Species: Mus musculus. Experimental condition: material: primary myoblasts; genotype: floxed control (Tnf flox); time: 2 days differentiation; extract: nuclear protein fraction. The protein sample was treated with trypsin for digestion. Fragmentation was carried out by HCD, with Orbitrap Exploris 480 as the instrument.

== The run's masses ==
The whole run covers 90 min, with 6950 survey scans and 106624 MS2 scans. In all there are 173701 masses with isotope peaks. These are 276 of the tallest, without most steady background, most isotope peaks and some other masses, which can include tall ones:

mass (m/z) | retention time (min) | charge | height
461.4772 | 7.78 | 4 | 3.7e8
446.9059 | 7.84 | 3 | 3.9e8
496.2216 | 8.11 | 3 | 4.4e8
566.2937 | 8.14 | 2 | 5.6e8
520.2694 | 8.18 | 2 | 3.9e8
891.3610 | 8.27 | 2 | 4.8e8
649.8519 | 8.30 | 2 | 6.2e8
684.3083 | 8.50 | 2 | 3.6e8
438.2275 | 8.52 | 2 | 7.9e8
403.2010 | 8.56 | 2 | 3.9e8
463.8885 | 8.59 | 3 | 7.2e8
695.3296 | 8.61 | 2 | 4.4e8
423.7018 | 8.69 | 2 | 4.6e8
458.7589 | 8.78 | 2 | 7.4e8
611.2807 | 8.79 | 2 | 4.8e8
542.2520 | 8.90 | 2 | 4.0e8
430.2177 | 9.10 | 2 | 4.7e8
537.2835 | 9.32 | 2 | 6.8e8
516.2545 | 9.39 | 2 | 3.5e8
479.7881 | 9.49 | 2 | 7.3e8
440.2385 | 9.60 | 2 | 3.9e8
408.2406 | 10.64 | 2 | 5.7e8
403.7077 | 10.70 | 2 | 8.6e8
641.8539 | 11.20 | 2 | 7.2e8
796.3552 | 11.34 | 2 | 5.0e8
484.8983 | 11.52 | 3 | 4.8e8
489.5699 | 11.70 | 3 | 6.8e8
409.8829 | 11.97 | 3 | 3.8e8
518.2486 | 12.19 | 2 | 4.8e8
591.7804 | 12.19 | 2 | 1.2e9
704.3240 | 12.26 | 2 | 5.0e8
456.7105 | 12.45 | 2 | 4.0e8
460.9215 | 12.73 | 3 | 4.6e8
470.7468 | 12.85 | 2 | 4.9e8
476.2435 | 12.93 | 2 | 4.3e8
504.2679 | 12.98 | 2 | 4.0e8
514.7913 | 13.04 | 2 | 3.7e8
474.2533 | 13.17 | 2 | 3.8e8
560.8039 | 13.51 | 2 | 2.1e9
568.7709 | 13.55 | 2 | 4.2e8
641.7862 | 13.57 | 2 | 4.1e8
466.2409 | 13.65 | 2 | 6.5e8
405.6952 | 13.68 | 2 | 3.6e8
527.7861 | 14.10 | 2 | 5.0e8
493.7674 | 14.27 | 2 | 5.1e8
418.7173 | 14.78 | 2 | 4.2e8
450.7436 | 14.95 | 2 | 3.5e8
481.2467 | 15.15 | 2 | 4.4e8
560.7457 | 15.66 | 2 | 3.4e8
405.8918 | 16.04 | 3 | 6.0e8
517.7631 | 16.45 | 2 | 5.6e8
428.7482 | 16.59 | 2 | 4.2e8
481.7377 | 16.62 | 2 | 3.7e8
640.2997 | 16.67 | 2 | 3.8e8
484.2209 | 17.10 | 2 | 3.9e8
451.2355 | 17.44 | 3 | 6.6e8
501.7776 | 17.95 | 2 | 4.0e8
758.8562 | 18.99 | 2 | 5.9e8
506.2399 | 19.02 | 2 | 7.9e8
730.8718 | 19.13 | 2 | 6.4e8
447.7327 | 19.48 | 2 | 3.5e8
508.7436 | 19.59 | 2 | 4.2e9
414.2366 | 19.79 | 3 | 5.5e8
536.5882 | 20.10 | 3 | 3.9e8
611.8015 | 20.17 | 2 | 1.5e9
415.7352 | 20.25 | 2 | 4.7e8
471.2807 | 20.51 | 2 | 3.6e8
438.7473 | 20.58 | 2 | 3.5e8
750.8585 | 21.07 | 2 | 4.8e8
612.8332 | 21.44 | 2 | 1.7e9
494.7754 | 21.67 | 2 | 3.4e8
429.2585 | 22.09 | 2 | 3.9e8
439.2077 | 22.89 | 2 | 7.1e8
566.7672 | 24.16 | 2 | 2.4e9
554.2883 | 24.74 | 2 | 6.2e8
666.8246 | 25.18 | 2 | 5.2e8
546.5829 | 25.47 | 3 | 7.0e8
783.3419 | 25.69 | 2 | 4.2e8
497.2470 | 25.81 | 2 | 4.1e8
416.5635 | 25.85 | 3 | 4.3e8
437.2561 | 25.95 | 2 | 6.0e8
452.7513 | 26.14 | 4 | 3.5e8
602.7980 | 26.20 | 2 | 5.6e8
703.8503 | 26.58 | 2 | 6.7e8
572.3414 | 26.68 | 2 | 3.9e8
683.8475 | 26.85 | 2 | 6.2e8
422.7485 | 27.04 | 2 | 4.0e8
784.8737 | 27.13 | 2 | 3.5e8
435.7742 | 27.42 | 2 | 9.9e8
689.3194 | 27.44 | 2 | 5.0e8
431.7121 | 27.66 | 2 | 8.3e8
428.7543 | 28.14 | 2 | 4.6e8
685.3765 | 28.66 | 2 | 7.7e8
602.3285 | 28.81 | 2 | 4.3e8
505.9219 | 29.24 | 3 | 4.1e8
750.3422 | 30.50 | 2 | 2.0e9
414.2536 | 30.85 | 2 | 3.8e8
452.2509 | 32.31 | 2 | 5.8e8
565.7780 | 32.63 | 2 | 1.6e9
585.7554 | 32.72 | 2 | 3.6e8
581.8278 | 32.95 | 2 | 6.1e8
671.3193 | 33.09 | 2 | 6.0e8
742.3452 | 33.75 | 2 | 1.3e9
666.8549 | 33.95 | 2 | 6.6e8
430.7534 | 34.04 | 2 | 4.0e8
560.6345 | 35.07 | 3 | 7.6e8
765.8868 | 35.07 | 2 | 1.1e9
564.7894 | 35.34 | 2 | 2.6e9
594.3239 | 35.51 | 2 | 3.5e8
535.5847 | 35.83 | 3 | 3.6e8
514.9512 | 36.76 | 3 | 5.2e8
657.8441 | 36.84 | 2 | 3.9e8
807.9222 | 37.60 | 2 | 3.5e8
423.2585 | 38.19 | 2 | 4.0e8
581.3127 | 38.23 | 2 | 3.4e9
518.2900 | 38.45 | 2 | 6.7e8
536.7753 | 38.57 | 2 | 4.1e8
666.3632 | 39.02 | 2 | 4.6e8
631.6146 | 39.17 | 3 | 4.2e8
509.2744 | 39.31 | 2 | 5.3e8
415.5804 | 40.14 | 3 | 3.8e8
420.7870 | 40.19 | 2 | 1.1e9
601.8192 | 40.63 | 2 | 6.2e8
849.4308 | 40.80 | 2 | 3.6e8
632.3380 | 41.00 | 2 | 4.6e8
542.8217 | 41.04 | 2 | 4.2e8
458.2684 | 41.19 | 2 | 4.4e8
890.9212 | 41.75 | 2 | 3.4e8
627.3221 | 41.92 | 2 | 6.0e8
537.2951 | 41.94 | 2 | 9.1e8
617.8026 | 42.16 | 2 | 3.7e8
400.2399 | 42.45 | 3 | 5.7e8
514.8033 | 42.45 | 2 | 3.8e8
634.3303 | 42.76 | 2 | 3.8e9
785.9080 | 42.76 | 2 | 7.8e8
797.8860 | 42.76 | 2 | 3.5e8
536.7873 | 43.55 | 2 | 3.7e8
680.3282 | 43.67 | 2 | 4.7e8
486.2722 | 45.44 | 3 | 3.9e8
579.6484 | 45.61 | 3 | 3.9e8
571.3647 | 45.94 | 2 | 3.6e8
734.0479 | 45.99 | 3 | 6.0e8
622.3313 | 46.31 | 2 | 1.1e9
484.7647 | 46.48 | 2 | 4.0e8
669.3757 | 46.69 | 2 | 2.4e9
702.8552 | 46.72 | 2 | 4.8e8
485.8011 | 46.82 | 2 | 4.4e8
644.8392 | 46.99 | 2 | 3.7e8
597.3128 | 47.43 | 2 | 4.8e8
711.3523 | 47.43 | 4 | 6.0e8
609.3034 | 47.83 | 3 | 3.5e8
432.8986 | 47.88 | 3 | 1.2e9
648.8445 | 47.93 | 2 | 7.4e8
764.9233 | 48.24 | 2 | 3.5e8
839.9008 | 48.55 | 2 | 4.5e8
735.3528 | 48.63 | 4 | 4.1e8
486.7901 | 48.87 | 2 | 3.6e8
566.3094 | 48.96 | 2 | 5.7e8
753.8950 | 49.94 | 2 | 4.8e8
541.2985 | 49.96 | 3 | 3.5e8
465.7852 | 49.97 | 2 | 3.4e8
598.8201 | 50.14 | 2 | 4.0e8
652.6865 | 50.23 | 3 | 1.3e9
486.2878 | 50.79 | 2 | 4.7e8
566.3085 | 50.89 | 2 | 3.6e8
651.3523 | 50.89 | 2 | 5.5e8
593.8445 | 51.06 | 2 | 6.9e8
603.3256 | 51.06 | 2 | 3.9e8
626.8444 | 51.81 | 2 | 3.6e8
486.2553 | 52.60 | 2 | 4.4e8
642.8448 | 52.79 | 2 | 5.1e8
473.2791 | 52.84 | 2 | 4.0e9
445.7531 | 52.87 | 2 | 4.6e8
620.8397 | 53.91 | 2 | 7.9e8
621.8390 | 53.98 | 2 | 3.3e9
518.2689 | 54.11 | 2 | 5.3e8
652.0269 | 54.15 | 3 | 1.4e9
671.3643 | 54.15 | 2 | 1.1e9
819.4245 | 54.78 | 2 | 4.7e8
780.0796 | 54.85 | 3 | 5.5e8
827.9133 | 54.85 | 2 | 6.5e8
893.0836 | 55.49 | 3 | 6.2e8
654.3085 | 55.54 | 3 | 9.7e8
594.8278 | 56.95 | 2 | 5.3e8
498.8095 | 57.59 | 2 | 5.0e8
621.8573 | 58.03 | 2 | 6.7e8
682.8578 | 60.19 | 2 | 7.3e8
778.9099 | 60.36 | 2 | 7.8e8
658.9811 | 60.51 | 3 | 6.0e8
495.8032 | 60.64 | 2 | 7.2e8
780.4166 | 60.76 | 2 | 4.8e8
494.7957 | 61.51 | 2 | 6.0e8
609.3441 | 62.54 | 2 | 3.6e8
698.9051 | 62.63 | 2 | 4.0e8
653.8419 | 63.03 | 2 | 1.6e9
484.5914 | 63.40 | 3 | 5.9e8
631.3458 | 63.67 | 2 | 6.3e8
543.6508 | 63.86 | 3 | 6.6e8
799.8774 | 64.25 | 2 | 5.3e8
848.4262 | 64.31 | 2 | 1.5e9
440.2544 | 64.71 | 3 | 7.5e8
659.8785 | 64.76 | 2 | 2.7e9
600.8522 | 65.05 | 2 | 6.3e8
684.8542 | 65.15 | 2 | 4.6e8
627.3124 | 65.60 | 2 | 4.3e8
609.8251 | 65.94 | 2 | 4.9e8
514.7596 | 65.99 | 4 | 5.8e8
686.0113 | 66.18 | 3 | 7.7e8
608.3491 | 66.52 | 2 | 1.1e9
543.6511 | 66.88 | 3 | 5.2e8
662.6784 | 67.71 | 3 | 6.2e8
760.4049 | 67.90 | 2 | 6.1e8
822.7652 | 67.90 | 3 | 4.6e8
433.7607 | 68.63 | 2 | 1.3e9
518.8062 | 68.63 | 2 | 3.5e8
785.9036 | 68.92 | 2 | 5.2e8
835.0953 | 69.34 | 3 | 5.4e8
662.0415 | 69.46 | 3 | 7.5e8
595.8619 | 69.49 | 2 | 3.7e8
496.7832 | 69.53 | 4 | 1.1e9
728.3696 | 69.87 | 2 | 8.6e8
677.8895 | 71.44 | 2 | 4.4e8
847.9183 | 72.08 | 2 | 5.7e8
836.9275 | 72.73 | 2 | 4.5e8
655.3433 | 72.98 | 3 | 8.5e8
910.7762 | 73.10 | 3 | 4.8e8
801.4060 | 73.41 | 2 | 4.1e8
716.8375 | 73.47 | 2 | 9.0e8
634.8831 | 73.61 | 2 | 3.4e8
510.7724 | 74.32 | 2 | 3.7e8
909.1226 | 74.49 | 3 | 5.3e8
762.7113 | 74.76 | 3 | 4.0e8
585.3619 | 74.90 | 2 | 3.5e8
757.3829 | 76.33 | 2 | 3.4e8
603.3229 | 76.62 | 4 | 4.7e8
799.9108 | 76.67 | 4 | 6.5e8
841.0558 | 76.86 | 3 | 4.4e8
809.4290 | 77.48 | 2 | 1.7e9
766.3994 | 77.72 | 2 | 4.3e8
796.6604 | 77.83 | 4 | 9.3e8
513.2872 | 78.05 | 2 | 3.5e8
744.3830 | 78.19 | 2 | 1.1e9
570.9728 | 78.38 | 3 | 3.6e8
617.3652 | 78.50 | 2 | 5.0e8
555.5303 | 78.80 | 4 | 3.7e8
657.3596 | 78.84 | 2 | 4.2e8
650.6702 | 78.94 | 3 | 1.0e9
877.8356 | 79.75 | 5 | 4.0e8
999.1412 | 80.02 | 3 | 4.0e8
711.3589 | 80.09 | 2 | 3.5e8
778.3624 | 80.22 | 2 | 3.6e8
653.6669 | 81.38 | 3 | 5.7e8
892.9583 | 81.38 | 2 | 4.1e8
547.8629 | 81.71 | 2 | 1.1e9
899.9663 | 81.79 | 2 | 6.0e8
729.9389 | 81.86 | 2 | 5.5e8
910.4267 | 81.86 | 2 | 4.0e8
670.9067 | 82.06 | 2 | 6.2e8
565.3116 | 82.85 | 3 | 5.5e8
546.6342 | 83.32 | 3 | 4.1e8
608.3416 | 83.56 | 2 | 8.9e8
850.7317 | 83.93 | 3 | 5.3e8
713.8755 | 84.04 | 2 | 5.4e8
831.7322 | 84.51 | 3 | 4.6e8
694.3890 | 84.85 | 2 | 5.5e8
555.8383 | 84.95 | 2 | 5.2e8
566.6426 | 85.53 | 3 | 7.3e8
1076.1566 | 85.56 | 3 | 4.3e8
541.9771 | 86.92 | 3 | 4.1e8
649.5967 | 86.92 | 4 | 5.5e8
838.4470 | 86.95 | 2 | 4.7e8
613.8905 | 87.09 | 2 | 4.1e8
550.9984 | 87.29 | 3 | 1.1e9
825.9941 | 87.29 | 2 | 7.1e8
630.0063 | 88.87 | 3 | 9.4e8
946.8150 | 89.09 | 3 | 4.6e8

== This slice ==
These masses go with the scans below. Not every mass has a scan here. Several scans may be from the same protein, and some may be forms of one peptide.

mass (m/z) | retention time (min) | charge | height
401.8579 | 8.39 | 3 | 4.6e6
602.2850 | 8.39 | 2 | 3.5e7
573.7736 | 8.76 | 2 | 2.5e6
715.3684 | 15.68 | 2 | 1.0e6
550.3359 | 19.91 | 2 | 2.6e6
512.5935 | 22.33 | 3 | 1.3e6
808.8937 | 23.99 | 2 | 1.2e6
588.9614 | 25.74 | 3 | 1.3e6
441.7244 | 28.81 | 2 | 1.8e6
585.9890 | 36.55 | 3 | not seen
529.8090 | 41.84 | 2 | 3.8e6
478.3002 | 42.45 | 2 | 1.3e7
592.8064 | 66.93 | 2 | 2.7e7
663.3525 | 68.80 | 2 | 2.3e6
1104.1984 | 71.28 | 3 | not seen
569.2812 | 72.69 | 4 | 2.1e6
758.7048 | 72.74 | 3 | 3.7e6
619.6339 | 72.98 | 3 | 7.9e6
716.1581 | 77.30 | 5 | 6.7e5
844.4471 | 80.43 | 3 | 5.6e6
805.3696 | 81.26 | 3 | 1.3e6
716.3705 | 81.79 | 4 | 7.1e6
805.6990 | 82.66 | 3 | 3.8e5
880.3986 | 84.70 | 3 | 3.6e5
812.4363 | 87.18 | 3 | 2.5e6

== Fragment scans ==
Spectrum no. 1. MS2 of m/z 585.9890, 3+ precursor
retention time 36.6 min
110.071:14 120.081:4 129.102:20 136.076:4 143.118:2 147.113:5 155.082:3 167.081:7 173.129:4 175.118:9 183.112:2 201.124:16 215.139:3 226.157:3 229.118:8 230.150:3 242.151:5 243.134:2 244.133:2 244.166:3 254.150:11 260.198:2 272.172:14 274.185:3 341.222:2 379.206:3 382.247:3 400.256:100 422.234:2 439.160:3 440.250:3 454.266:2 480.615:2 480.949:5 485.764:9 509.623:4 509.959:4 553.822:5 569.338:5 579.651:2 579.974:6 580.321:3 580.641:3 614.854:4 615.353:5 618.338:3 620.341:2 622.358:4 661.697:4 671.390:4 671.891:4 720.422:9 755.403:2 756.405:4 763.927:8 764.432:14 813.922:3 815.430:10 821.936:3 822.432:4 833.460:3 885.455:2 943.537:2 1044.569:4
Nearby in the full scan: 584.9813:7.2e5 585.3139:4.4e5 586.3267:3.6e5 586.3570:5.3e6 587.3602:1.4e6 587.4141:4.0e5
Assignments:
  147.113 y(1)
  815.430 y(8)
  943.537 y(9)
  1044.569 y(10)
  614.854 y(12)++
  671.390 y(13)++
  764.432 y(15)++
  821.936 y(16)++
  229.118 b(2)
  129.102 y(1)-H2O
  244.133 y(5)-H2O++
  755.403 y(15)-H2O++
  201.124 a(2)
  579.974 parent-H2O+++
  580.321 parent-NH3+++
  615.353 y(12)++ isotope
  671.891 y(13)++ isotope
  822.432 y(16)++ isotope
Potential peptides:
1. LDGELAITKPNVSSPSK - secure

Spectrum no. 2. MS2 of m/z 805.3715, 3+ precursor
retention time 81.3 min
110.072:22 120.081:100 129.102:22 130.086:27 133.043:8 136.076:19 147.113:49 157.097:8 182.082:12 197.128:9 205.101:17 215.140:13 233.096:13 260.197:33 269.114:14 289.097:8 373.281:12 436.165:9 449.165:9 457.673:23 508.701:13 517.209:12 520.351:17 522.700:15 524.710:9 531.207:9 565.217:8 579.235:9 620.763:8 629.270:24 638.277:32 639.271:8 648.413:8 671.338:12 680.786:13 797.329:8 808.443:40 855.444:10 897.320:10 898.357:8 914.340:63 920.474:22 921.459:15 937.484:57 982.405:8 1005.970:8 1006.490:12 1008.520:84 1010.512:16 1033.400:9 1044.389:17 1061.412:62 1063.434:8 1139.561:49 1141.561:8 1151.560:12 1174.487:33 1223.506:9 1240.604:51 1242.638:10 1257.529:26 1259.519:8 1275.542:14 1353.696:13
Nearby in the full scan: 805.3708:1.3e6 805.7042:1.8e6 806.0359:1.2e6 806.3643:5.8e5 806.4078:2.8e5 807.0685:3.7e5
Assignments:
  147.113 y(1)
  260.197 y(2)
  373.281 y(3)
  520.351 y(4)
  648.413 y(5)
  808.443 y(6)
  937.484 y(7)
  1008.520 y(8)
  1139.561 y(9)
  1240.604 y(10)
  1353.696 y(11)
  205.101 b(2)
  914.340 b(8)
  457.673 b(8)++
  1061.412 b(9)
  531.207 b(9)++
  1174.487 b(10)
  1275.542 b(11)
  638.277 b(11)++
  129.102 y(1)-H2O
  130.086 y(1)-NH3
  897.320 b(8)-NH3
  449.165 b(8)-NH3++
  1044.389 b(9)-NH3
  522.700 b(9)-NH3++
  579.235 b(10)-NH3++
  1257.529 b(11)-H2O
  629.270 b(11)-H2O++
  197.128 internal-LT-H2O
  215.140 internal-LT
  233.096 internal-TM
  289.097 internal-C(cam)Q
  436.165 internal-C(cam)QF
  110.072 imm(H)
  120.081 imm(F)
  133.043 imm(C(cam))
Potential peptides:
1. GFHDNNNDFLTMAEC(cam)QFIIK - secure

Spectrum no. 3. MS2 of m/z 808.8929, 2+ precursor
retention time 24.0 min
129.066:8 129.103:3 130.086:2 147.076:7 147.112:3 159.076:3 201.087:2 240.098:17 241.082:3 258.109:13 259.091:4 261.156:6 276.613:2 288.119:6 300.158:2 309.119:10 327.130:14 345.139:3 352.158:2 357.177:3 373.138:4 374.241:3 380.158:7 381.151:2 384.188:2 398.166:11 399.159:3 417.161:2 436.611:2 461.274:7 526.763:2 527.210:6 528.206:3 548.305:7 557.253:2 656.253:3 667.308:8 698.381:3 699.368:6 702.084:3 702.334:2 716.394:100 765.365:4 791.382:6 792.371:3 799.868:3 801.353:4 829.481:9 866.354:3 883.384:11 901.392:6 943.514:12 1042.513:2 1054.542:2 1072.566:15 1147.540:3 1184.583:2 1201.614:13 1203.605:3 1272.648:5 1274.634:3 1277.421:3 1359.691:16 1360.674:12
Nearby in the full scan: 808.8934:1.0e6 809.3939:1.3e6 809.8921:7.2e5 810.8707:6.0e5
Assignments:
  147.112 y(1)
  261.156 y(2)
  374.241 y(3)
  461.274 y(4)
  548.305 y(5)
  716.394 y(7)
  829.481 y(8)
  1072.566 y(10)
  1201.614 y(11)
  1272.648 y(12)
  1359.691 y(13)
  258.109 b(2)
  345.139 b(3)
  901.392 b(8)
  129.103 y(1)-H2O
  130.086 y(1)-NH3
  698.381 y(7)-H2O
  699.368 y(7)-NH3
  1184.583 y(11)-NH3
  240.098 b(2)-H2O
  241.082 b(2)-NH3
  327.130 b(3)-H2O
  398.166 b(4)-H2O
  527.210 b(5)-H2O
  656.253 b(6)-H2O
  883.384 b(8)-H2O
  159.076 internal-SA
  201.087 internal-AE
  259.091 internal-EE
  288.119 internal-SAE
  357.177 internal-ENI
  373.138 internal-EEN
  417.161 internal-SAEE
Potential peptides:
1. EQSAEENIPASSLNK - secure

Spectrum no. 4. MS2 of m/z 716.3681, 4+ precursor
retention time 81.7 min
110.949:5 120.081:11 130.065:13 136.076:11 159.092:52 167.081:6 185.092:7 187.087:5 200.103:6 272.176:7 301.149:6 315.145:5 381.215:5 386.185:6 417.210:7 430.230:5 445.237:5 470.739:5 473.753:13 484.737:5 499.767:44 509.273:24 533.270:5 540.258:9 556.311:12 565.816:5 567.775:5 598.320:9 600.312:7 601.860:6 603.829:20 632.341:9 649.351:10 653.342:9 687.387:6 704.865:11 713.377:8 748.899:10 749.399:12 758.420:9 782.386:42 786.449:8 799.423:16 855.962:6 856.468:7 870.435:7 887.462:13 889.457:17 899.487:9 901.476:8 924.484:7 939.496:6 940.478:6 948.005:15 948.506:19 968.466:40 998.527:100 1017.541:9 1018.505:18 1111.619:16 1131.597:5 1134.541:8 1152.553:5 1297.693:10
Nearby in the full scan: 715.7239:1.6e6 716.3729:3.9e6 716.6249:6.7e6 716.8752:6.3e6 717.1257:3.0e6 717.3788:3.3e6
Assignments:
  430.230 y(4)
  687.387 y(6)
  786.449 y(7)
  901.476 y(8)
  998.527 y(9)
  499.767 y(9)++
  1111.619 y(10)
  556.311 y(10)++
  1297.693 y(11)
  649.351 y(11)++
  713.377 y(12)++
  748.899 y(13)++
  799.423 y(14)++
  855.962 y(15)++
  899.487 y(16)++
  948.005 y(17)++
  632.341 y(17)+++
  540.258 b(5)
  653.342 b(6)
  782.386 b(7)
  968.466 b(8)
  484.737 b(8)++
  533.270 b(9)++
  1152.553 b(10)
  704.865 y(12)-NH3++
  939.496 y(17)-NH3++
  1134.541 b(10)-H2O
  567.775 b(10)-H2O++
  940.478 a(8)
  167.081 internal-PS-H2O
  185.092 internal-PS
  200.103 internal-AQ
  301.149 internal-TAQ
  315.145 internal-QW
  386.185 internal-AQW
  598.320 internal-PSLTAQ
  159.092 imm(W)
  749.399 y(13)++ isotope
  856.468 y(15)++ isotope
  948.506 y(17)++ isotope
Potential peptides:
1. VMTHALEWPSLTAQWLPDVTRPEGK - probable

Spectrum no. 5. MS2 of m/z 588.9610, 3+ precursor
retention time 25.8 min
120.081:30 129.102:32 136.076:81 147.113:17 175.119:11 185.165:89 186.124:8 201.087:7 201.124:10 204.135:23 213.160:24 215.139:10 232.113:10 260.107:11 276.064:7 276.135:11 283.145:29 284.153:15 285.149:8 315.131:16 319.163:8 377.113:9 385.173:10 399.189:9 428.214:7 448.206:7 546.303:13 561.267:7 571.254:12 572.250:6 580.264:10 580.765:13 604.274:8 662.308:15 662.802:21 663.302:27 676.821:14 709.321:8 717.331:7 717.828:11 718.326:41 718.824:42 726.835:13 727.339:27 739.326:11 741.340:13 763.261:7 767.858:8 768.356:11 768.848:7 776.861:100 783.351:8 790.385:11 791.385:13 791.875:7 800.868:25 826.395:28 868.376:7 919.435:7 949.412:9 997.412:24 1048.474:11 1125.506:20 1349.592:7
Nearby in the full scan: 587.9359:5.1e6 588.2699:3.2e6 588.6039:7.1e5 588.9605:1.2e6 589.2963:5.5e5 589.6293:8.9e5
Assignments:
  147.113 y(1)
  204.135 y(2)
  319.163 y(3)
  448.206 y(4)
  739.326 y(6)
  868.376 y(7)
  997.412 y(8)
  1125.506 y(9)
  676.821 y(11)++
  741.340 y(12)++
  776.861 y(13)++
  826.395 y(14)++
  213.160 b(2)
  129.102 y(1)-H2O
  186.124 y(2)-H2O
  767.858 y(13)-H2O++
  185.165 a(2)
  201.087 internal-AE
  315.131 internal-AEN
  428.214 internal-AENL
  136.076 imm(Y)
  768.356 y(13)-H2O++ isotope
Potential peptides:
1. LVAENLKEEYQEDGK - secure

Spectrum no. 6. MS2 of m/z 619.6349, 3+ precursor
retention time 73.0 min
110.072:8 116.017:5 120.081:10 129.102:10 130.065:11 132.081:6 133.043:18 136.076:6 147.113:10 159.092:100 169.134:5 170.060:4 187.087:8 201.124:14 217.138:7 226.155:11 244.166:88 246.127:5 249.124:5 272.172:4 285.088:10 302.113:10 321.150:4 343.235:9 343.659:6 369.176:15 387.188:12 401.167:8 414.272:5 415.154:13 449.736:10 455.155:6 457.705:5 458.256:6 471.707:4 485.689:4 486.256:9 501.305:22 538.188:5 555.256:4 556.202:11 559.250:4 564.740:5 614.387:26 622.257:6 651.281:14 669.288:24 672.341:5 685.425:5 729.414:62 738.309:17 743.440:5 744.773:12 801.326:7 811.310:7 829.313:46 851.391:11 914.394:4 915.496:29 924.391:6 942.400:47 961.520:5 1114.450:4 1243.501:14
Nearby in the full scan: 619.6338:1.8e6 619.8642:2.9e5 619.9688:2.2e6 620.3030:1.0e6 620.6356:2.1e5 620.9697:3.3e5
Assignments:
  147.113 y(1)
  244.166 y(2)
  343.235 y(3)
  414.272 y(4)
  501.305 y(5)
  614.387 y(6)
  729.414 y(7)
  915.496 y(8)
  458.256 y(8)++
  455.155 b(4)
  556.202 b(5)
  669.288 b(6)
  829.313 b(7)
  942.400 b(8)
  471.707 b(8)++
  564.740 b(9)++
  1243.501 b(10)
  622.257 b(10)++
  129.102 y(1)-H2O
  226.155 y(2)-H2O
  449.736 y(8)-NH3++
  538.188 b(5)-H2O
  651.281 b(6)-H2O
  811.310 b(7)-H2O
  924.391 b(8)-H2O
  801.326 a(7)
  201.124 internal-IS
  302.113 internal-WD
  387.188 internal-DISA
  110.072 imm(H)
  133.043 imm(C(cam))
  159.092 imm(W)
Potential peptides:
1. SDDHTIC(cam)LWDISAVPK - secure

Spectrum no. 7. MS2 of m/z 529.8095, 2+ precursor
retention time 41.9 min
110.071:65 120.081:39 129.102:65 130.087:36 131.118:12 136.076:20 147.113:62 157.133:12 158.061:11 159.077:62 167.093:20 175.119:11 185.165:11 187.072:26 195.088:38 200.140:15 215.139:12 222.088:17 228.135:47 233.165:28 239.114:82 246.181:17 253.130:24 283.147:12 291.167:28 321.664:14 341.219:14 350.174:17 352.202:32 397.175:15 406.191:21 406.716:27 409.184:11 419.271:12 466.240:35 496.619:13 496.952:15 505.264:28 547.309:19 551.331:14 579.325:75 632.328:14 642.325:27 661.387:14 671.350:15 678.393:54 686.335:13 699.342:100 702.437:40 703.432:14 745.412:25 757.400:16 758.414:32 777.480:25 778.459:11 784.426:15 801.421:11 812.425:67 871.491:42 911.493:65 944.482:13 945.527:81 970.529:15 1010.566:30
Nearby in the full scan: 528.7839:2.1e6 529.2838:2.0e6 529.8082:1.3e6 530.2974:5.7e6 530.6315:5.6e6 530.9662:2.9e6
Assignments:
  147.113 y(1)
  702.437 y(6)
  945.527 y(8)
  686.335 b(6)
  129.102 y(1)-H2O
  130.087 y(1)-NH3
Potential peptides:
1. IN(deam)QTVEILK - uncertain
2. INQ(deam)TVEILK - outside chance
The site of the modification is ambiguous.

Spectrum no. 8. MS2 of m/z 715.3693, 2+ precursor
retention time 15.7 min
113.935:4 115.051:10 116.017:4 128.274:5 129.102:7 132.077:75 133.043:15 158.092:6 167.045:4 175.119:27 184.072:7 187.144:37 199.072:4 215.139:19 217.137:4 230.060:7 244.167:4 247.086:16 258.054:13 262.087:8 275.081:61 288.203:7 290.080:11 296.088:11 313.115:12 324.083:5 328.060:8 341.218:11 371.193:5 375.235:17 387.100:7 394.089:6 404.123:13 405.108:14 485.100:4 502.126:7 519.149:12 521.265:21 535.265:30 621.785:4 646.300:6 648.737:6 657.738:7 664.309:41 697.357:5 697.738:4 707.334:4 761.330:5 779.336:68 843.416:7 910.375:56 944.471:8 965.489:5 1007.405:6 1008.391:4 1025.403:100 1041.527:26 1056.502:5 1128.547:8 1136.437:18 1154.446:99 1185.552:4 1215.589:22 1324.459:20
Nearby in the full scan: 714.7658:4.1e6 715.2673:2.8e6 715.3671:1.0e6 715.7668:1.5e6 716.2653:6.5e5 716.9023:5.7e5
Assignments:
  244.167 y(2)
  341.218 y(3)
  843.416 y(8)
  944.471 y(9)
  1041.527 y(10)
  521.265 y(10)++
  1128.547 y(11)
  1215.589 y(12)
  215.139 b(2)
  129.102 y(1)-H2O
  371.193 b(4)-H2O
  187.144 a(2)
Potential peptides:
1. TLSSPTGTETNPPK - probable
Apparently also in the isolation window: NC(cam)EDMDEC(cam)SIR, charge 2, m/z 714.77; its peaks: y(1) 175.119, b(2) 275.081, y(2) 288.203, y(3) 375.235, b(3) 404.123, b(4) 519.149, y(4) 535.265, y(5) 664.309, y(6) 779.336, y(7) 910.375, y(8) 1025.403, y(9) 1154.446

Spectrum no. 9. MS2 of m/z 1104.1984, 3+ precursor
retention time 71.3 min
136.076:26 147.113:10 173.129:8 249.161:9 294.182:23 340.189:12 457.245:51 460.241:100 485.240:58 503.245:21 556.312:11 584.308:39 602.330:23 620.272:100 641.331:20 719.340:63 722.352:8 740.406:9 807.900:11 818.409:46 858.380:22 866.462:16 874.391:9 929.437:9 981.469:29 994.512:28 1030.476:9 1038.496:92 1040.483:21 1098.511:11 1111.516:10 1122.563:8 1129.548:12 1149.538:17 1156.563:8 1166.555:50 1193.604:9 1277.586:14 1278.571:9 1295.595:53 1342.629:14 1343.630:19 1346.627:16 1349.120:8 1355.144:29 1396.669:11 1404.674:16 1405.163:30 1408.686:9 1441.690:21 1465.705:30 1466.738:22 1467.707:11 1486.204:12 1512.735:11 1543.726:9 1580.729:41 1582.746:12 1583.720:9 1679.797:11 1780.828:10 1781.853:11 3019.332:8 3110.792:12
Assignments:
  147.113 y(1)
  460.241 y(4)
  620.272 y(5)
  719.340 y(6)
  818.409 y(7)
  981.469 y(8)
  1038.496 y(9)
  1166.555 y(10)
  1295.595 y(11)
  1408.686 y(12)
  1465.705 y(13)
  1580.729 y(14)
  1679.797 y(15)
  1780.828 y(16)
  1355.144 y(25)++
  1404.674 y(26)++
  1486.204 y(27)++
  340.189 b(3)
  503.245 b(4)
  1582.746 b(29)++
  1149.538 y(10)-NH3
  1277.586 y(11)-H2O
  1278.571 y(11)-NH3
  1346.627 y(25)-NH3++
  485.240 b(4)-H2O
  584.308 b(5)-H2O
  641.331 b(6)-H2O
  740.406 b(7)-H2O
  1342.629 b(12)-H2O
  1441.690 b(13)-H2O
  1512.735 b(14)-H2O
  1156.563 b(22)-H2O++
  1098.511 parent-NH3+++
  136.076 imm(Y)
  1343.630 b(12)-H2O isotope
Potential peptides:
1. EPLYVGVDDDKEVATVDGLEQGYVVC(cam)PSEK - secure

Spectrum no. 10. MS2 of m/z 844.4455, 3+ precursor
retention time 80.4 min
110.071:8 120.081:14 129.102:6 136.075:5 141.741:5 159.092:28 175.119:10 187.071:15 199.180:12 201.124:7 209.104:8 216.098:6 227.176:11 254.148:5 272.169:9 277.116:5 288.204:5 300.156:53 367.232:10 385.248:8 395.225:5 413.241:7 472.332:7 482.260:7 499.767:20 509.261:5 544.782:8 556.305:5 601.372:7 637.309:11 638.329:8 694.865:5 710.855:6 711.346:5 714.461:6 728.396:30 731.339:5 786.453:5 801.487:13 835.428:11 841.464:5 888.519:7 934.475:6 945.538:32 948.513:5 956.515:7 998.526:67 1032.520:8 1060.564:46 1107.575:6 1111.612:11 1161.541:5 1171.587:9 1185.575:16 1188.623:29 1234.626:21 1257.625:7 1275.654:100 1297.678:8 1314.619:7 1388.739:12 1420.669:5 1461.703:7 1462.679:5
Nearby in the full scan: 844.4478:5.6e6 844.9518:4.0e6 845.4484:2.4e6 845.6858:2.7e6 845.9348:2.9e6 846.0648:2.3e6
Compared with scan 4, the neutral mass is about 331.13 Da lighter. Shared peaks include scan 4's y(7), y(9), y(9)++, y(10), y(10)++ and y(11).
Assignments:
  786.453 y(7)
  998.526 y(9)
  499.767 y(9)++
  1111.612 y(10)
  556.305 y(10)++
  1297.678 y(11)
  209.104 b(2)
  637.309 b(5)
  934.475 b(8)
  1234.626 b(11)
  710.855 b(12)++
  129.102 y(1)-H2O
  1032.520 y(18)-NH3++
  1188.623 y(21)-H2O++
  509.261 b(9)-H2O++
  544.782 b(10)-H2O++
  110.071 imm(H)
  159.092 imm(W)
Potential peptides:
1. HALEWPSLTAQWLPDVTRPEGK - probable

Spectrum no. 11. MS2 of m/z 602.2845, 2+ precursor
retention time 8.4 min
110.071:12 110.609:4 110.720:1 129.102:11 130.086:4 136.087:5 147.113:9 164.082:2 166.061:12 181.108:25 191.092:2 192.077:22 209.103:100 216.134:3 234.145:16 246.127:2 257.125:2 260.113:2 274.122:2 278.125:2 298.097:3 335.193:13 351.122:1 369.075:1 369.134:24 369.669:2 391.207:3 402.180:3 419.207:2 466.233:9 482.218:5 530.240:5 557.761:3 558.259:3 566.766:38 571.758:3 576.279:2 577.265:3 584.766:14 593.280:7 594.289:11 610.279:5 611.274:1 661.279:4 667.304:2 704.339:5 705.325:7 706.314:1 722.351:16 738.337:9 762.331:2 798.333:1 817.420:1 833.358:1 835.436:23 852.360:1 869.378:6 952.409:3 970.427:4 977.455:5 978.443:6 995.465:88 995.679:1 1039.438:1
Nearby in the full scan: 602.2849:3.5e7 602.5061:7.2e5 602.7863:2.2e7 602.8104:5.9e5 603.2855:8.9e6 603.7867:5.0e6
Assignments:
  147.113 y(1)
  234.145 y(2)
  335.193 y(3)
  466.233 y(4)
  594.289 y(5)
  722.351 y(6)
  835.436 y(7)
  995.465 y(8)
  566.766 y(9)++
  209.103 b(2)
  369.134 b(3)
  482.218 b(4)
  610.279 b(5)
  738.337 b(6)
  369.669 b(6)++
  869.378 b(7)
  970.427 b(8)
  129.102 y(1)-H2O
  130.086 y(1)-NH3
  216.134 y(2)-H2O
  576.279 y(5)-H2O
  577.265 y(5)-NH3
  704.339 y(6)-H2O
  705.325 y(6)-NH3
  817.420 y(7)-H2O
  977.455 y(8)-H2O
  978.443 y(8)-NH3
  557.761 y(9)-H2O++
  191.092 b(2)-H2O
  351.122 b(3)-H2O
  952.409 b(8)-H2O
  1039.438 b(9)-H2O
  181.108 a(2)
  593.280 parent-H2O++
  246.127 internal-C(cam)I-CO
  257.125 internal-QQ
  274.122 internal-C(cam)I
  298.097 internal-HC(cam)
  402.180 internal-C(cam)IQ
  530.240 internal-C(cam)IQQ
  110.071 imm(H)
  558.259 y(9)-H2O++ isotope
Potential peptides:
1. AHC(cam)IQQMTSK - secure

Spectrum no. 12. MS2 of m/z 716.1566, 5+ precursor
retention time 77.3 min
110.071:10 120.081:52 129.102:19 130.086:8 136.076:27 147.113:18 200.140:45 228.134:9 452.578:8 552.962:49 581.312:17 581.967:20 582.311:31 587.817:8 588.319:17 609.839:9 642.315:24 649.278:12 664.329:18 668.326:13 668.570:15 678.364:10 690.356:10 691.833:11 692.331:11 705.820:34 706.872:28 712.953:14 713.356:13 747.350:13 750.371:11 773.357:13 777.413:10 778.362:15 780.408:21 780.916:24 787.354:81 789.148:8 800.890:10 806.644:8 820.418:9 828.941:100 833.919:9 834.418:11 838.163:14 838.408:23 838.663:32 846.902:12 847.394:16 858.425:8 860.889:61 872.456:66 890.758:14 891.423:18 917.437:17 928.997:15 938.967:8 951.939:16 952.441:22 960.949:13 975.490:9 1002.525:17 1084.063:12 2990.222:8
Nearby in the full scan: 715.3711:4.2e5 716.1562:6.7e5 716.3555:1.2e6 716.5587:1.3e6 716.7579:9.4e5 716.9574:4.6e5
Assignments:
  147.113 y(1)
  581.312 y(5)
  609.839 y(11)++
  678.364 y(12)++
  452.578 y(12)+++
  706.872 y(13)++
  780.408 y(14)++
  828.941 y(15)++
  552.962 y(15)+++
  872.456 y(16)++
  581.967 y(16)+++
  928.997 y(17)++
  1002.525 y(18)++
  1084.063 y(19)++
  228.134 b(2)
  649.278 b(10)++
  705.820 b(11)++
  787.354 b(12)++
  860.889 b(13)++
  917.437 b(14)++
  960.949 b(15)++
  129.102 y(1)-H2O
  130.086 y(1)-NH3
  820.418 y(15)-NH3++
  778.362 b(12)-H2O++
  951.939 b(15)-H2O++
  952.441 b(15)-NH3++
  200.140 a(2)
  110.071 imm(H)
  120.081 imm(F)
  136.076 imm(Y)
  780.916 y(14)++ isotope
Potential peptides:
1. NIQDNRVHC(cam)C(cam)LYFISPFGHGLRPVDVGFMK - probable

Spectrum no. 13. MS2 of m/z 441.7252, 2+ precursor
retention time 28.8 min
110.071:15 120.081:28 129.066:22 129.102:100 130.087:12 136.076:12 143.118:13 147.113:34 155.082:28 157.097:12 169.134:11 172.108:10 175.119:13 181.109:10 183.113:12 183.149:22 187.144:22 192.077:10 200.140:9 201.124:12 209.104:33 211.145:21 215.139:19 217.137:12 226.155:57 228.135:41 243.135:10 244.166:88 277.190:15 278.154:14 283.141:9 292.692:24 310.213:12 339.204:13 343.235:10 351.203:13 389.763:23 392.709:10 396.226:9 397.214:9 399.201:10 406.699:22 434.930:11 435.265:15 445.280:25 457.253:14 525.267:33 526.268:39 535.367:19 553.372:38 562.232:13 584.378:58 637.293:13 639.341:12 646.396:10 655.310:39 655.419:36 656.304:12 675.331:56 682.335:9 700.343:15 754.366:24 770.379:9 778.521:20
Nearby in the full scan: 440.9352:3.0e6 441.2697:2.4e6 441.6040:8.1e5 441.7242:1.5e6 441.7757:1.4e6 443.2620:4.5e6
Assignments:
  147.113 y(1)
  278.154 y(2)
  526.268 y(4)
  655.310 y(5)
  129.066 b(2)
  228.135 b(3)
  129.102 y(1)-H2O
  130.087 y(1)-NH3
  200.140 a(3)
  120.081 imm(F)
Potential peptides:
1. GAVETFMK - secure

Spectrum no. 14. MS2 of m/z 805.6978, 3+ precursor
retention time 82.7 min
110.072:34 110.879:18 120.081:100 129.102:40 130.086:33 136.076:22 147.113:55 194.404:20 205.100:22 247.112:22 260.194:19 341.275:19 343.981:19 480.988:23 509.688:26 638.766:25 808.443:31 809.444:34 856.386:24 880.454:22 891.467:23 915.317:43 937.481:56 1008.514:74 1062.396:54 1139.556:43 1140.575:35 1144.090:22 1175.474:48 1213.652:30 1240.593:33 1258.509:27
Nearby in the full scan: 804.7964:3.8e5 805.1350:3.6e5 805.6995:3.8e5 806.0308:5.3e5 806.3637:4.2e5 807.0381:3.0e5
Assignments:
  147.113 y(1)
  260.194 y(2)
  808.443 y(6)
  937.481 y(7)
  1008.514 y(8)
  1139.556 y(9)
  1240.593 y(10)
  205.100 b(2)
  915.317 b(8)
  1062.396 b(9)
  1175.474 b(10)
  638.766 b(11)++
  129.102 y(1)-H2O
  130.086 y(1)-NH3
  1258.509 b(11)-H2O
  110.072 imm(H)
  120.081 imm(F)
Potential peptides:
1. GFHDN(deam)NNDFLTMAEC(cam)QFIIK - outside chance
2. GFHDNNN(deam)DFLTMAEC(cam)QFIIK - outside chance
3. GFHDNN(deam)NDFLTMAEC(cam)QFIIK - outside chance
The site of the modification is ambiguous.

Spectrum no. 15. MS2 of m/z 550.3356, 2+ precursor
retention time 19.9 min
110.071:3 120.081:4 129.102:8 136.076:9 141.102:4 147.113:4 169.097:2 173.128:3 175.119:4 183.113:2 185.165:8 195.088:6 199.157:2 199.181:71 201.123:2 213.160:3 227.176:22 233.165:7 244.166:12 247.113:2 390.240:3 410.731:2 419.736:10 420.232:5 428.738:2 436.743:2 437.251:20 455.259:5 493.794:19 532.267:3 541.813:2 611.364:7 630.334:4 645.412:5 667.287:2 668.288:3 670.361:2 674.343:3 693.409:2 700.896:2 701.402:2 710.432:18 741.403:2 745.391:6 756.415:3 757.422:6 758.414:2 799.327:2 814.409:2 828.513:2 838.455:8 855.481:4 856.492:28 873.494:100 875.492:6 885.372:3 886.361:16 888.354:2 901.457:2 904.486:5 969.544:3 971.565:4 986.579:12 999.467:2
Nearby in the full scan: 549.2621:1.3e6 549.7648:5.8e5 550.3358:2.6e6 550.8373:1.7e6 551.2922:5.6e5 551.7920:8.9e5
Assignments:
  147.113 y(1)
  244.166 y(2)
  455.259 y(4)
  611.364 y(5)
  710.432 y(6)
  873.494 y(7)
  437.251 y(7)++
  986.579 y(8)
  493.794 y(8)++
  227.176 b(2)
  390.240 b(3)
  645.412 b(5)
  129.102 y(1)-H2O
  693.409 y(6)-NH3
  428.738 y(7)-NH3++
  199.181 a(2)
  136.076 imm(Y)
Potential peptides:
1. LIYVRPNPK - secure

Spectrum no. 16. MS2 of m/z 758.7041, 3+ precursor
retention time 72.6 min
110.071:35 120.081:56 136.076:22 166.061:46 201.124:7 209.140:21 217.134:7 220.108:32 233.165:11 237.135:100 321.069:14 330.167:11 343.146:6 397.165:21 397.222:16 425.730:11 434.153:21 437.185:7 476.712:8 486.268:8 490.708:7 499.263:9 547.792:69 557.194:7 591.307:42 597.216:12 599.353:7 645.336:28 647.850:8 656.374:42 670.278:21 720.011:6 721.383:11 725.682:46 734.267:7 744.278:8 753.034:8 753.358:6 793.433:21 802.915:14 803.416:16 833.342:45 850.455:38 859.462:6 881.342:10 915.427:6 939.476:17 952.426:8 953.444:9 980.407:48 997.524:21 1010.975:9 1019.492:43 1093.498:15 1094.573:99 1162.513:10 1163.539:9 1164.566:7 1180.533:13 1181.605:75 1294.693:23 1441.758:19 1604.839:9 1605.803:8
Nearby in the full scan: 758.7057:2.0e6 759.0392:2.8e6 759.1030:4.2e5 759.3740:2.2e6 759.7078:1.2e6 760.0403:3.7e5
Assignments:
  330.167 y(3)
  486.268 y(4)
  599.353 y(5)
  656.374 y(6)
  793.433 y(7)
  397.222 y(7)++
  850.455 y(8)
  425.730 y(8)++
  997.524 y(9)
  499.263 y(9)++
  1094.573 y(10)
  547.792 y(10)++
  1181.605 y(11)
  591.307 y(11)++
  1294.693 y(12)
  647.850 y(12)++
  1441.758 y(13)
  721.383 y(13)++
  1604.839 y(14)
  802.915 y(14)++
  859.462 y(15)++
  939.476 y(16)++
  1019.492 y(17)++
  725.682 y(18)+++
  237.135 b(2)
  397.165 b(3)
  557.194 b(4)
  670.278 b(5)
  833.342 b(6)
  980.407 b(7)
  490.708 b(7)++
  1093.498 b(8)
  1180.533 b(9)
  1164.566 y(11)-NH3
  1010.975 y(17)-NH3++
  1162.513 b(9)-H2O
  209.140 a(2)
  753.034 parent-NH3+++
  201.124 internal-IS
  321.069 internal-C(cam)C(cam)
  434.153 internal-C(cam)C(cam)L
  437.185 internal-C(cam)LY
  597.216 internal-C(cam)C(cam)LY
  110.071 imm(H)
  120.081 imm(F)
  136.076 imm(Y)
  803.416 y(14)++ isotope
Potential peptides:
1. VHC(cam)C(cam)LYFISPFGHGLRPVD - secure

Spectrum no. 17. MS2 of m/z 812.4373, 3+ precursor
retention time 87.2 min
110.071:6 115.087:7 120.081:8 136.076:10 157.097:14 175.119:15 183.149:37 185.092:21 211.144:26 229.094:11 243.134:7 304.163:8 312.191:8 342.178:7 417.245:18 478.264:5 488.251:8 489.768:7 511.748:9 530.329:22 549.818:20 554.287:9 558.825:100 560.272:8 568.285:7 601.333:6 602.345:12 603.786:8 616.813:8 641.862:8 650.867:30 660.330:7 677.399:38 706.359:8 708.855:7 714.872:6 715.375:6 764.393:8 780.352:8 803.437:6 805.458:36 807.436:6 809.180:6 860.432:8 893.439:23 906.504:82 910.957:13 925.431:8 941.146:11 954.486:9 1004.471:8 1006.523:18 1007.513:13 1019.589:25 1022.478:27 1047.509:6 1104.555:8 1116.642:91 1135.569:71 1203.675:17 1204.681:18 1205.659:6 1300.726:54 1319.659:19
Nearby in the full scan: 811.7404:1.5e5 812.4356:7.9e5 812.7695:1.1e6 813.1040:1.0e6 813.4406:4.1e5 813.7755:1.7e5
Assignments:
  175.119 y(1)
  304.163 y(2)
  417.245 y(3)
  530.329 y(4)
  677.399 y(5)
  805.458 y(6)
  906.504 y(7)
  1019.589 y(8)
  1116.642 y(9)
  558.825 y(9)++
  1203.675 y(10)
  602.345 y(10)++
  1300.726 y(11)
  650.867 y(11)++
  211.144 b(2)
  601.333 b(5)
  764.393 b(6)
  893.439 b(7)
  1006.523 b(8)
  1135.569 b(9)
  568.285 b(9)++
  616.813 b(10)++
  1319.659 b(11)
  660.330 b(11)++
  708.855 b(12)++
  549.818 y(9)-H2O++
  641.862 y(11)-H2O++
  1104.555 y(18)-NH3++
  183.149 a(2)
  157.097 internal-PS-CO
  185.092 internal-PS
  243.134 internal-EL
  312.191 internal-PLT
  488.251 internal-PFDK
  780.352 internal-PFDKYE
  120.081 imm(F)
  136.076 imm(Y)
  1204.681 y(10) isotope
Potential peptides:
1. LPFDKYELEPSPLTQFILER - secure

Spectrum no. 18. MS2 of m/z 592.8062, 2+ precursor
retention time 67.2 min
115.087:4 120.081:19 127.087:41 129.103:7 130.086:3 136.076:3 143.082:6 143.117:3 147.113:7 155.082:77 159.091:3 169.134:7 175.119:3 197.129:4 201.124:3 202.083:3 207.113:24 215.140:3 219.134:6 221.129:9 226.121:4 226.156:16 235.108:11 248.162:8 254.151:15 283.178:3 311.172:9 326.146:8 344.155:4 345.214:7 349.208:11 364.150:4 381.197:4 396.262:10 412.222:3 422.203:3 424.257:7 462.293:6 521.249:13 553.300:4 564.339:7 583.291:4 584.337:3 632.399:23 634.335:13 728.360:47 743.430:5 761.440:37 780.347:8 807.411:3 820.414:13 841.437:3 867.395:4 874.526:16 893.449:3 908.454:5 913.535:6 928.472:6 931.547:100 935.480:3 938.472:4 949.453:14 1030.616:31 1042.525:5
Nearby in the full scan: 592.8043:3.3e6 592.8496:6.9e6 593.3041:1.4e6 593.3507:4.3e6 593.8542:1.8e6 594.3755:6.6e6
Assignments: none made
Potential peptides: unknown
Several fragments fit a peptide of similar m/z: SFEWLSQMR, charge 2, m/z 592.28; its peaks: y(1) 175.119, b(2) 235.108, b(3) 364.150, y(4) 521.249, y(5) 634.335, y(6) 820.414, y(7) 949.453

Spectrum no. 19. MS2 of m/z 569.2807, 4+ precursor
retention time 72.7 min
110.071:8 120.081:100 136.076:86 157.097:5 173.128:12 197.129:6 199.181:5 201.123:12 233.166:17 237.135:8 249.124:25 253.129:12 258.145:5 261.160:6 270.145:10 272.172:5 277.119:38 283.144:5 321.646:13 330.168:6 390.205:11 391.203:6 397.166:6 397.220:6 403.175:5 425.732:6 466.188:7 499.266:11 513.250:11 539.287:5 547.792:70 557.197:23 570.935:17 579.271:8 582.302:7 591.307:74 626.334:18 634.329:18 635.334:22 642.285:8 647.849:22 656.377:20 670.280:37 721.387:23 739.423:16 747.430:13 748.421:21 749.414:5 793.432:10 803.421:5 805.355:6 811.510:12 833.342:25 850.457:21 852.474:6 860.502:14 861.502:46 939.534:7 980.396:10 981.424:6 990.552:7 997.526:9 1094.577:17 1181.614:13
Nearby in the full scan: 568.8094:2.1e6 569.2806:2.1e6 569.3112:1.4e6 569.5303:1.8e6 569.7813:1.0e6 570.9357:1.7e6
The same neutral mass as scan 16, in a different charge state and at about the same time. Recurring here: that scan's y(9), y(9)++, y(10), y(10)++, y(11), y(11)++, y(12)++ and y(13)++.
Assignments:
  330.168 y(3)
  656.377 y(6)
  793.432 y(7)
  397.220 y(7)++
  850.457 y(8)
  425.732 y(8)++
  997.526 y(9)
  499.266 y(9)++
  1094.577 y(10)
  547.792 y(10)++
  1181.614 y(11)
  591.307 y(11)++
  647.849 y(12)++
  721.387 y(13)++
  237.135 b(2)
  397.166 b(3)
  557.197 b(4)
  670.280 b(5)
  833.342 b(6)
  582.302 y(11)-H2O++
  642.285 a(5)
  805.355 a(6)
  173.128 internal-IS-CO
  197.129 internal-PV
  201.123 internal-IS
  233.166 internal-FI-CO
  261.160 internal-FI
  110.071 imm(H)
  120.081 imm(F)
  136.076 imm(Y)
Potential peptides:
1. VHC(cam)C(cam)LYFISPFGHGLRPVD - secure

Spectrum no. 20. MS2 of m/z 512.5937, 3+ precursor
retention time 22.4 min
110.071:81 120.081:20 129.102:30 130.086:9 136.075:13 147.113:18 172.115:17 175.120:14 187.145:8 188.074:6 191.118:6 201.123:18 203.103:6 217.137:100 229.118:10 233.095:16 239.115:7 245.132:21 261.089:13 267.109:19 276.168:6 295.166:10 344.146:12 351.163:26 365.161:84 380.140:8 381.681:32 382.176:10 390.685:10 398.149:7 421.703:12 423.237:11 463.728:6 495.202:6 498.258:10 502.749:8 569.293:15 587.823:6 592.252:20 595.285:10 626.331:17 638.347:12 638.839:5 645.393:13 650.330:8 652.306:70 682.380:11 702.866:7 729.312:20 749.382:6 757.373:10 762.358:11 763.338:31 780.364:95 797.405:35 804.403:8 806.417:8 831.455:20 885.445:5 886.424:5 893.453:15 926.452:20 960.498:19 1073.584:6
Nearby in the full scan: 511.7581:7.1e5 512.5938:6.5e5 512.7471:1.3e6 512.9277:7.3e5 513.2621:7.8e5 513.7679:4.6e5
Assignments:
  147.113 y(1)
  645.393 y(6)
  831.455 y(8)
  960.498 y(9)
  1073.584 y(10)
  587.823 y(11)++
  638.347 y(12)++
  702.866 y(13)++
  261.089 b(2)
  129.102 y(1)-H2O
  130.086 y(1)-NH3
  233.095 a(2)
Potential peptides:
1. METTIEGEGEALKK - probable

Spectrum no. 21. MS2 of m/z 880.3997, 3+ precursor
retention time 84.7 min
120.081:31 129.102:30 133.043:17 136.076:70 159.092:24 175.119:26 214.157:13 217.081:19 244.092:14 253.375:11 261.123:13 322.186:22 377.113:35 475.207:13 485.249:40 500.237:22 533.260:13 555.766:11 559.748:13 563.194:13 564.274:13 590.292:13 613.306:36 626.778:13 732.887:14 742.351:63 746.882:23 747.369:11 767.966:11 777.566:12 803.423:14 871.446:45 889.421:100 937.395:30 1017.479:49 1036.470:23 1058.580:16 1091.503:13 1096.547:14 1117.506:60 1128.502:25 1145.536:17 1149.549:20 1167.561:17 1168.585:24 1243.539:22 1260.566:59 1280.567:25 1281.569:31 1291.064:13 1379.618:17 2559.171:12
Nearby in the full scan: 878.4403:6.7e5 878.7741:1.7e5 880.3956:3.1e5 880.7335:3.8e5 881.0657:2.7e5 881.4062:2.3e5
Assignments:
  175.119 y(1)
  322.186 y(2)
  485.249 y(3)
  613.306 y(4)
  742.351 y(5)
  889.421 y(6)
  1017.479 y(7)
  1145.536 y(8)
  1260.566 y(9)
  217.081 b(2)
  377.113 b(3)
  563.194 b(4)
  1117.506 b(9)
  1280.567 b(10)
  1379.618 b(11)
  500.237 y(7)-H2O++
  1128.502 y(8)-NH3
  564.274 y(8)-H2O++
  1243.539 y(9)-NH3
  244.092 internal-DQ
  120.081 imm(F)
  133.043 imm(C(cam))
  136.076 imm(Y)
  159.092 imm(W)
  1281.569 b(10) isotope
Potential peptides:
1. SEC(cam)WKPITDYVDQQFEQYFR - secure

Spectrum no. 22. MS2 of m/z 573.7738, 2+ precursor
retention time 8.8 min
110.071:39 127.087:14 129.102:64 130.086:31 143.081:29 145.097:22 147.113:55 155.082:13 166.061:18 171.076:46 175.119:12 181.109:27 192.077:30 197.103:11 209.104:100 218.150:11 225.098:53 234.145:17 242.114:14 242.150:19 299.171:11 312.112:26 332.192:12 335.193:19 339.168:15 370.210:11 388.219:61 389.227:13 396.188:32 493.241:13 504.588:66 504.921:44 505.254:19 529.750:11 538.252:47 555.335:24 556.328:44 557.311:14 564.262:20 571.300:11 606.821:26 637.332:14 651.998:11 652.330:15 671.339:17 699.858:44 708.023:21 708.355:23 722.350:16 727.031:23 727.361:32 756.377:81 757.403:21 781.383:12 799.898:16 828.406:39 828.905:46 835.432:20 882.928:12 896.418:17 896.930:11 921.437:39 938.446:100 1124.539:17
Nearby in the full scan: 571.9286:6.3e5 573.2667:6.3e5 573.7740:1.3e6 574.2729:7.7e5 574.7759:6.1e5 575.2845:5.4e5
Relative to scan 11, this peptide measures about 57.02 Da lighter. Recurring here: scan 11's b(2), y(1), y(2), y(3), y(6) and y(7). Moved by the same mass, divided by the ion's charge: scan 11's b(3) to 312.112, y(8) to 938.446, y(9)++ to 538.252.
Assignments:
  147.113 y(1)
  234.145 y(2)
  335.193 y(3)
  722.350 y(6)
  835.432 y(7)
  938.446 y(8)
  538.252 y(9)++
  209.104 b(2)
  312.112 b(3)
  129.102 y(1)-H2O
  130.086 y(1)-NH3
  181.109 a(2)
  370.210 internal-IQQ
  110.071 imm(H)
Potential peptides:
1. AHCIQQMTSK - secure

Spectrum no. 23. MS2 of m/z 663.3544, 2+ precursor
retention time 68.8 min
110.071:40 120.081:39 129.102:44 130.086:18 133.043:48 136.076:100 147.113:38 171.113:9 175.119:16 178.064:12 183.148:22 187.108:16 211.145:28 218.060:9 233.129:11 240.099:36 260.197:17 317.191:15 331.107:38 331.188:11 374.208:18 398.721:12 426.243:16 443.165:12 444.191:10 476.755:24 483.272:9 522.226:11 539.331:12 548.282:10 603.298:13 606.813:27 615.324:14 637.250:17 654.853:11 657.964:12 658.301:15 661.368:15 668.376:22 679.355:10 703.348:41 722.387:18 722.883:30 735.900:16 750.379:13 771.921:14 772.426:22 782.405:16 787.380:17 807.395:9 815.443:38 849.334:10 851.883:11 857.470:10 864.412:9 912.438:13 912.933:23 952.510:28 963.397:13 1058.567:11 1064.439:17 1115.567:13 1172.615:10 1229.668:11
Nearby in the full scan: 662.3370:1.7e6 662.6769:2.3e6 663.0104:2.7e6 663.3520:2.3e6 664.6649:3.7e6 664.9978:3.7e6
Assignments:
  147.113 y(1)
  260.197 y(2)
  815.443 y(7)
  952.510 y(8)
  476.755 y(8)++
  374.208 b(4)
  912.438 b(8)
  129.102 y(1)-H2O
  130.086 y(1)-NH3
  110.071 imm(H)
Potential peptides:
1. SSKAHSWQPGIK - uncertain

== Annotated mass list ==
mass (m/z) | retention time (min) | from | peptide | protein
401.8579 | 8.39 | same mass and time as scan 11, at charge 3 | AHC(cam)IQQMTSK | Septin5
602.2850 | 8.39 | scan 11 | AHC(cam)IQQMTSK | Septin5
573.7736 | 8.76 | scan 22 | AHCIQQMTSK | Septin5
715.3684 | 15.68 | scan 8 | TLSSPTGTETNPPK | Cobll1
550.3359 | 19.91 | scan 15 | LIYVRPNPK | Ints6
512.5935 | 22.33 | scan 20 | METTIEGEGEALKK | Cobll1
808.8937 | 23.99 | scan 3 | EQSAEENIPASSLNK | Ints6
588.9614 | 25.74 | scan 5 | LVAENLKEEYQEDGK | Ano10
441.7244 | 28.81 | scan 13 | GAVETFMK | Ints6
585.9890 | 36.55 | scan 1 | LDGELAITKPNVSSPSK | Ehbp1
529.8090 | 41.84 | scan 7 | IN(deam)QTVEILK (only a guess) | Septin5, if the peptide is right
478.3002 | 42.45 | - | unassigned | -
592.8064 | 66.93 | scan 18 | unassigned | -
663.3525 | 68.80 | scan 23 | SSKAHSWQPGIK (uncertain) | Ehbp1, if the peptide is right
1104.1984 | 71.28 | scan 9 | EPLYVGVDDDKEVATVDGLEQGYVVC(cam)PSEK | Ddx18
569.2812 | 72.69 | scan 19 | VHC(cam)C(cam)LYFISPFGHGLRPVD | Septin5
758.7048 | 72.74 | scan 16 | VHC(cam)C(cam)LYFISPFGHGLRPVD | Septin5
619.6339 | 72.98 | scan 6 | SDDHTIC(cam)LWDISAVPK | Rbbp4
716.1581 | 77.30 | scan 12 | NIQDNRVHC(cam)C(cam)LYFISPFGHGLRPVDVGFMK | Septin5
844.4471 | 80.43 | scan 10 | HALEWPSLTAQWLPDVTRPEGK | Rbbp4
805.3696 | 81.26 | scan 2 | GFHDNNNDFLTMAEC(cam)QFIIK | Ano10
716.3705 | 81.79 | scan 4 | VMTHALEWPSLTAQWLPDVTRPEGK | Rbbp4
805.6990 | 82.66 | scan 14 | GFHDN(deam)NNDFLTMAEC(cam)QFIIK (site uncertain) | Ano10
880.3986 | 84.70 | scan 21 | SEC(cam)WKPITDYVDQQFEQYFR | Septin5
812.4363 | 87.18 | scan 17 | LPFDKYELEPSPLTQFILER | Ints6

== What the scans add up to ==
- Scans 2, 5 and 14: 2 peptides of Anoctamin-10 (Ano10, Q8BH79). These scans cover residues 110-129 and 642-656 of its 659 residues.
- Scans 3, 13, 15 and 17: 4 peptides of Integrator complex subunit 6 (Ints6, Q6PCM2). These scans cover residues 30-37, 267-275, 322-341 and 777-791 of its 883 residues.
- Scans 4, 6 and 10: 3 peptides of Histone-binding protein RBBP4 (Rbbp4, Q60972). These scans cover residues 35-59 and 197-212 of its 425 residues.
- Scans 8 and 20: 2 peptides of Cordon-bleu protein-like 1 (Cobll1, Q3UMF0). These scans cover residues 622-635 and 894-907 of its 1273 residues.
- Scans 11, 12, 16, 19, 21 and 22: 4 peptides of Septin-5 (Septin5, Q9Z2Q6). These scans cover residues 119-138, 147-176 and 309-318 of its 369 residues. Scan 7 may belong here too.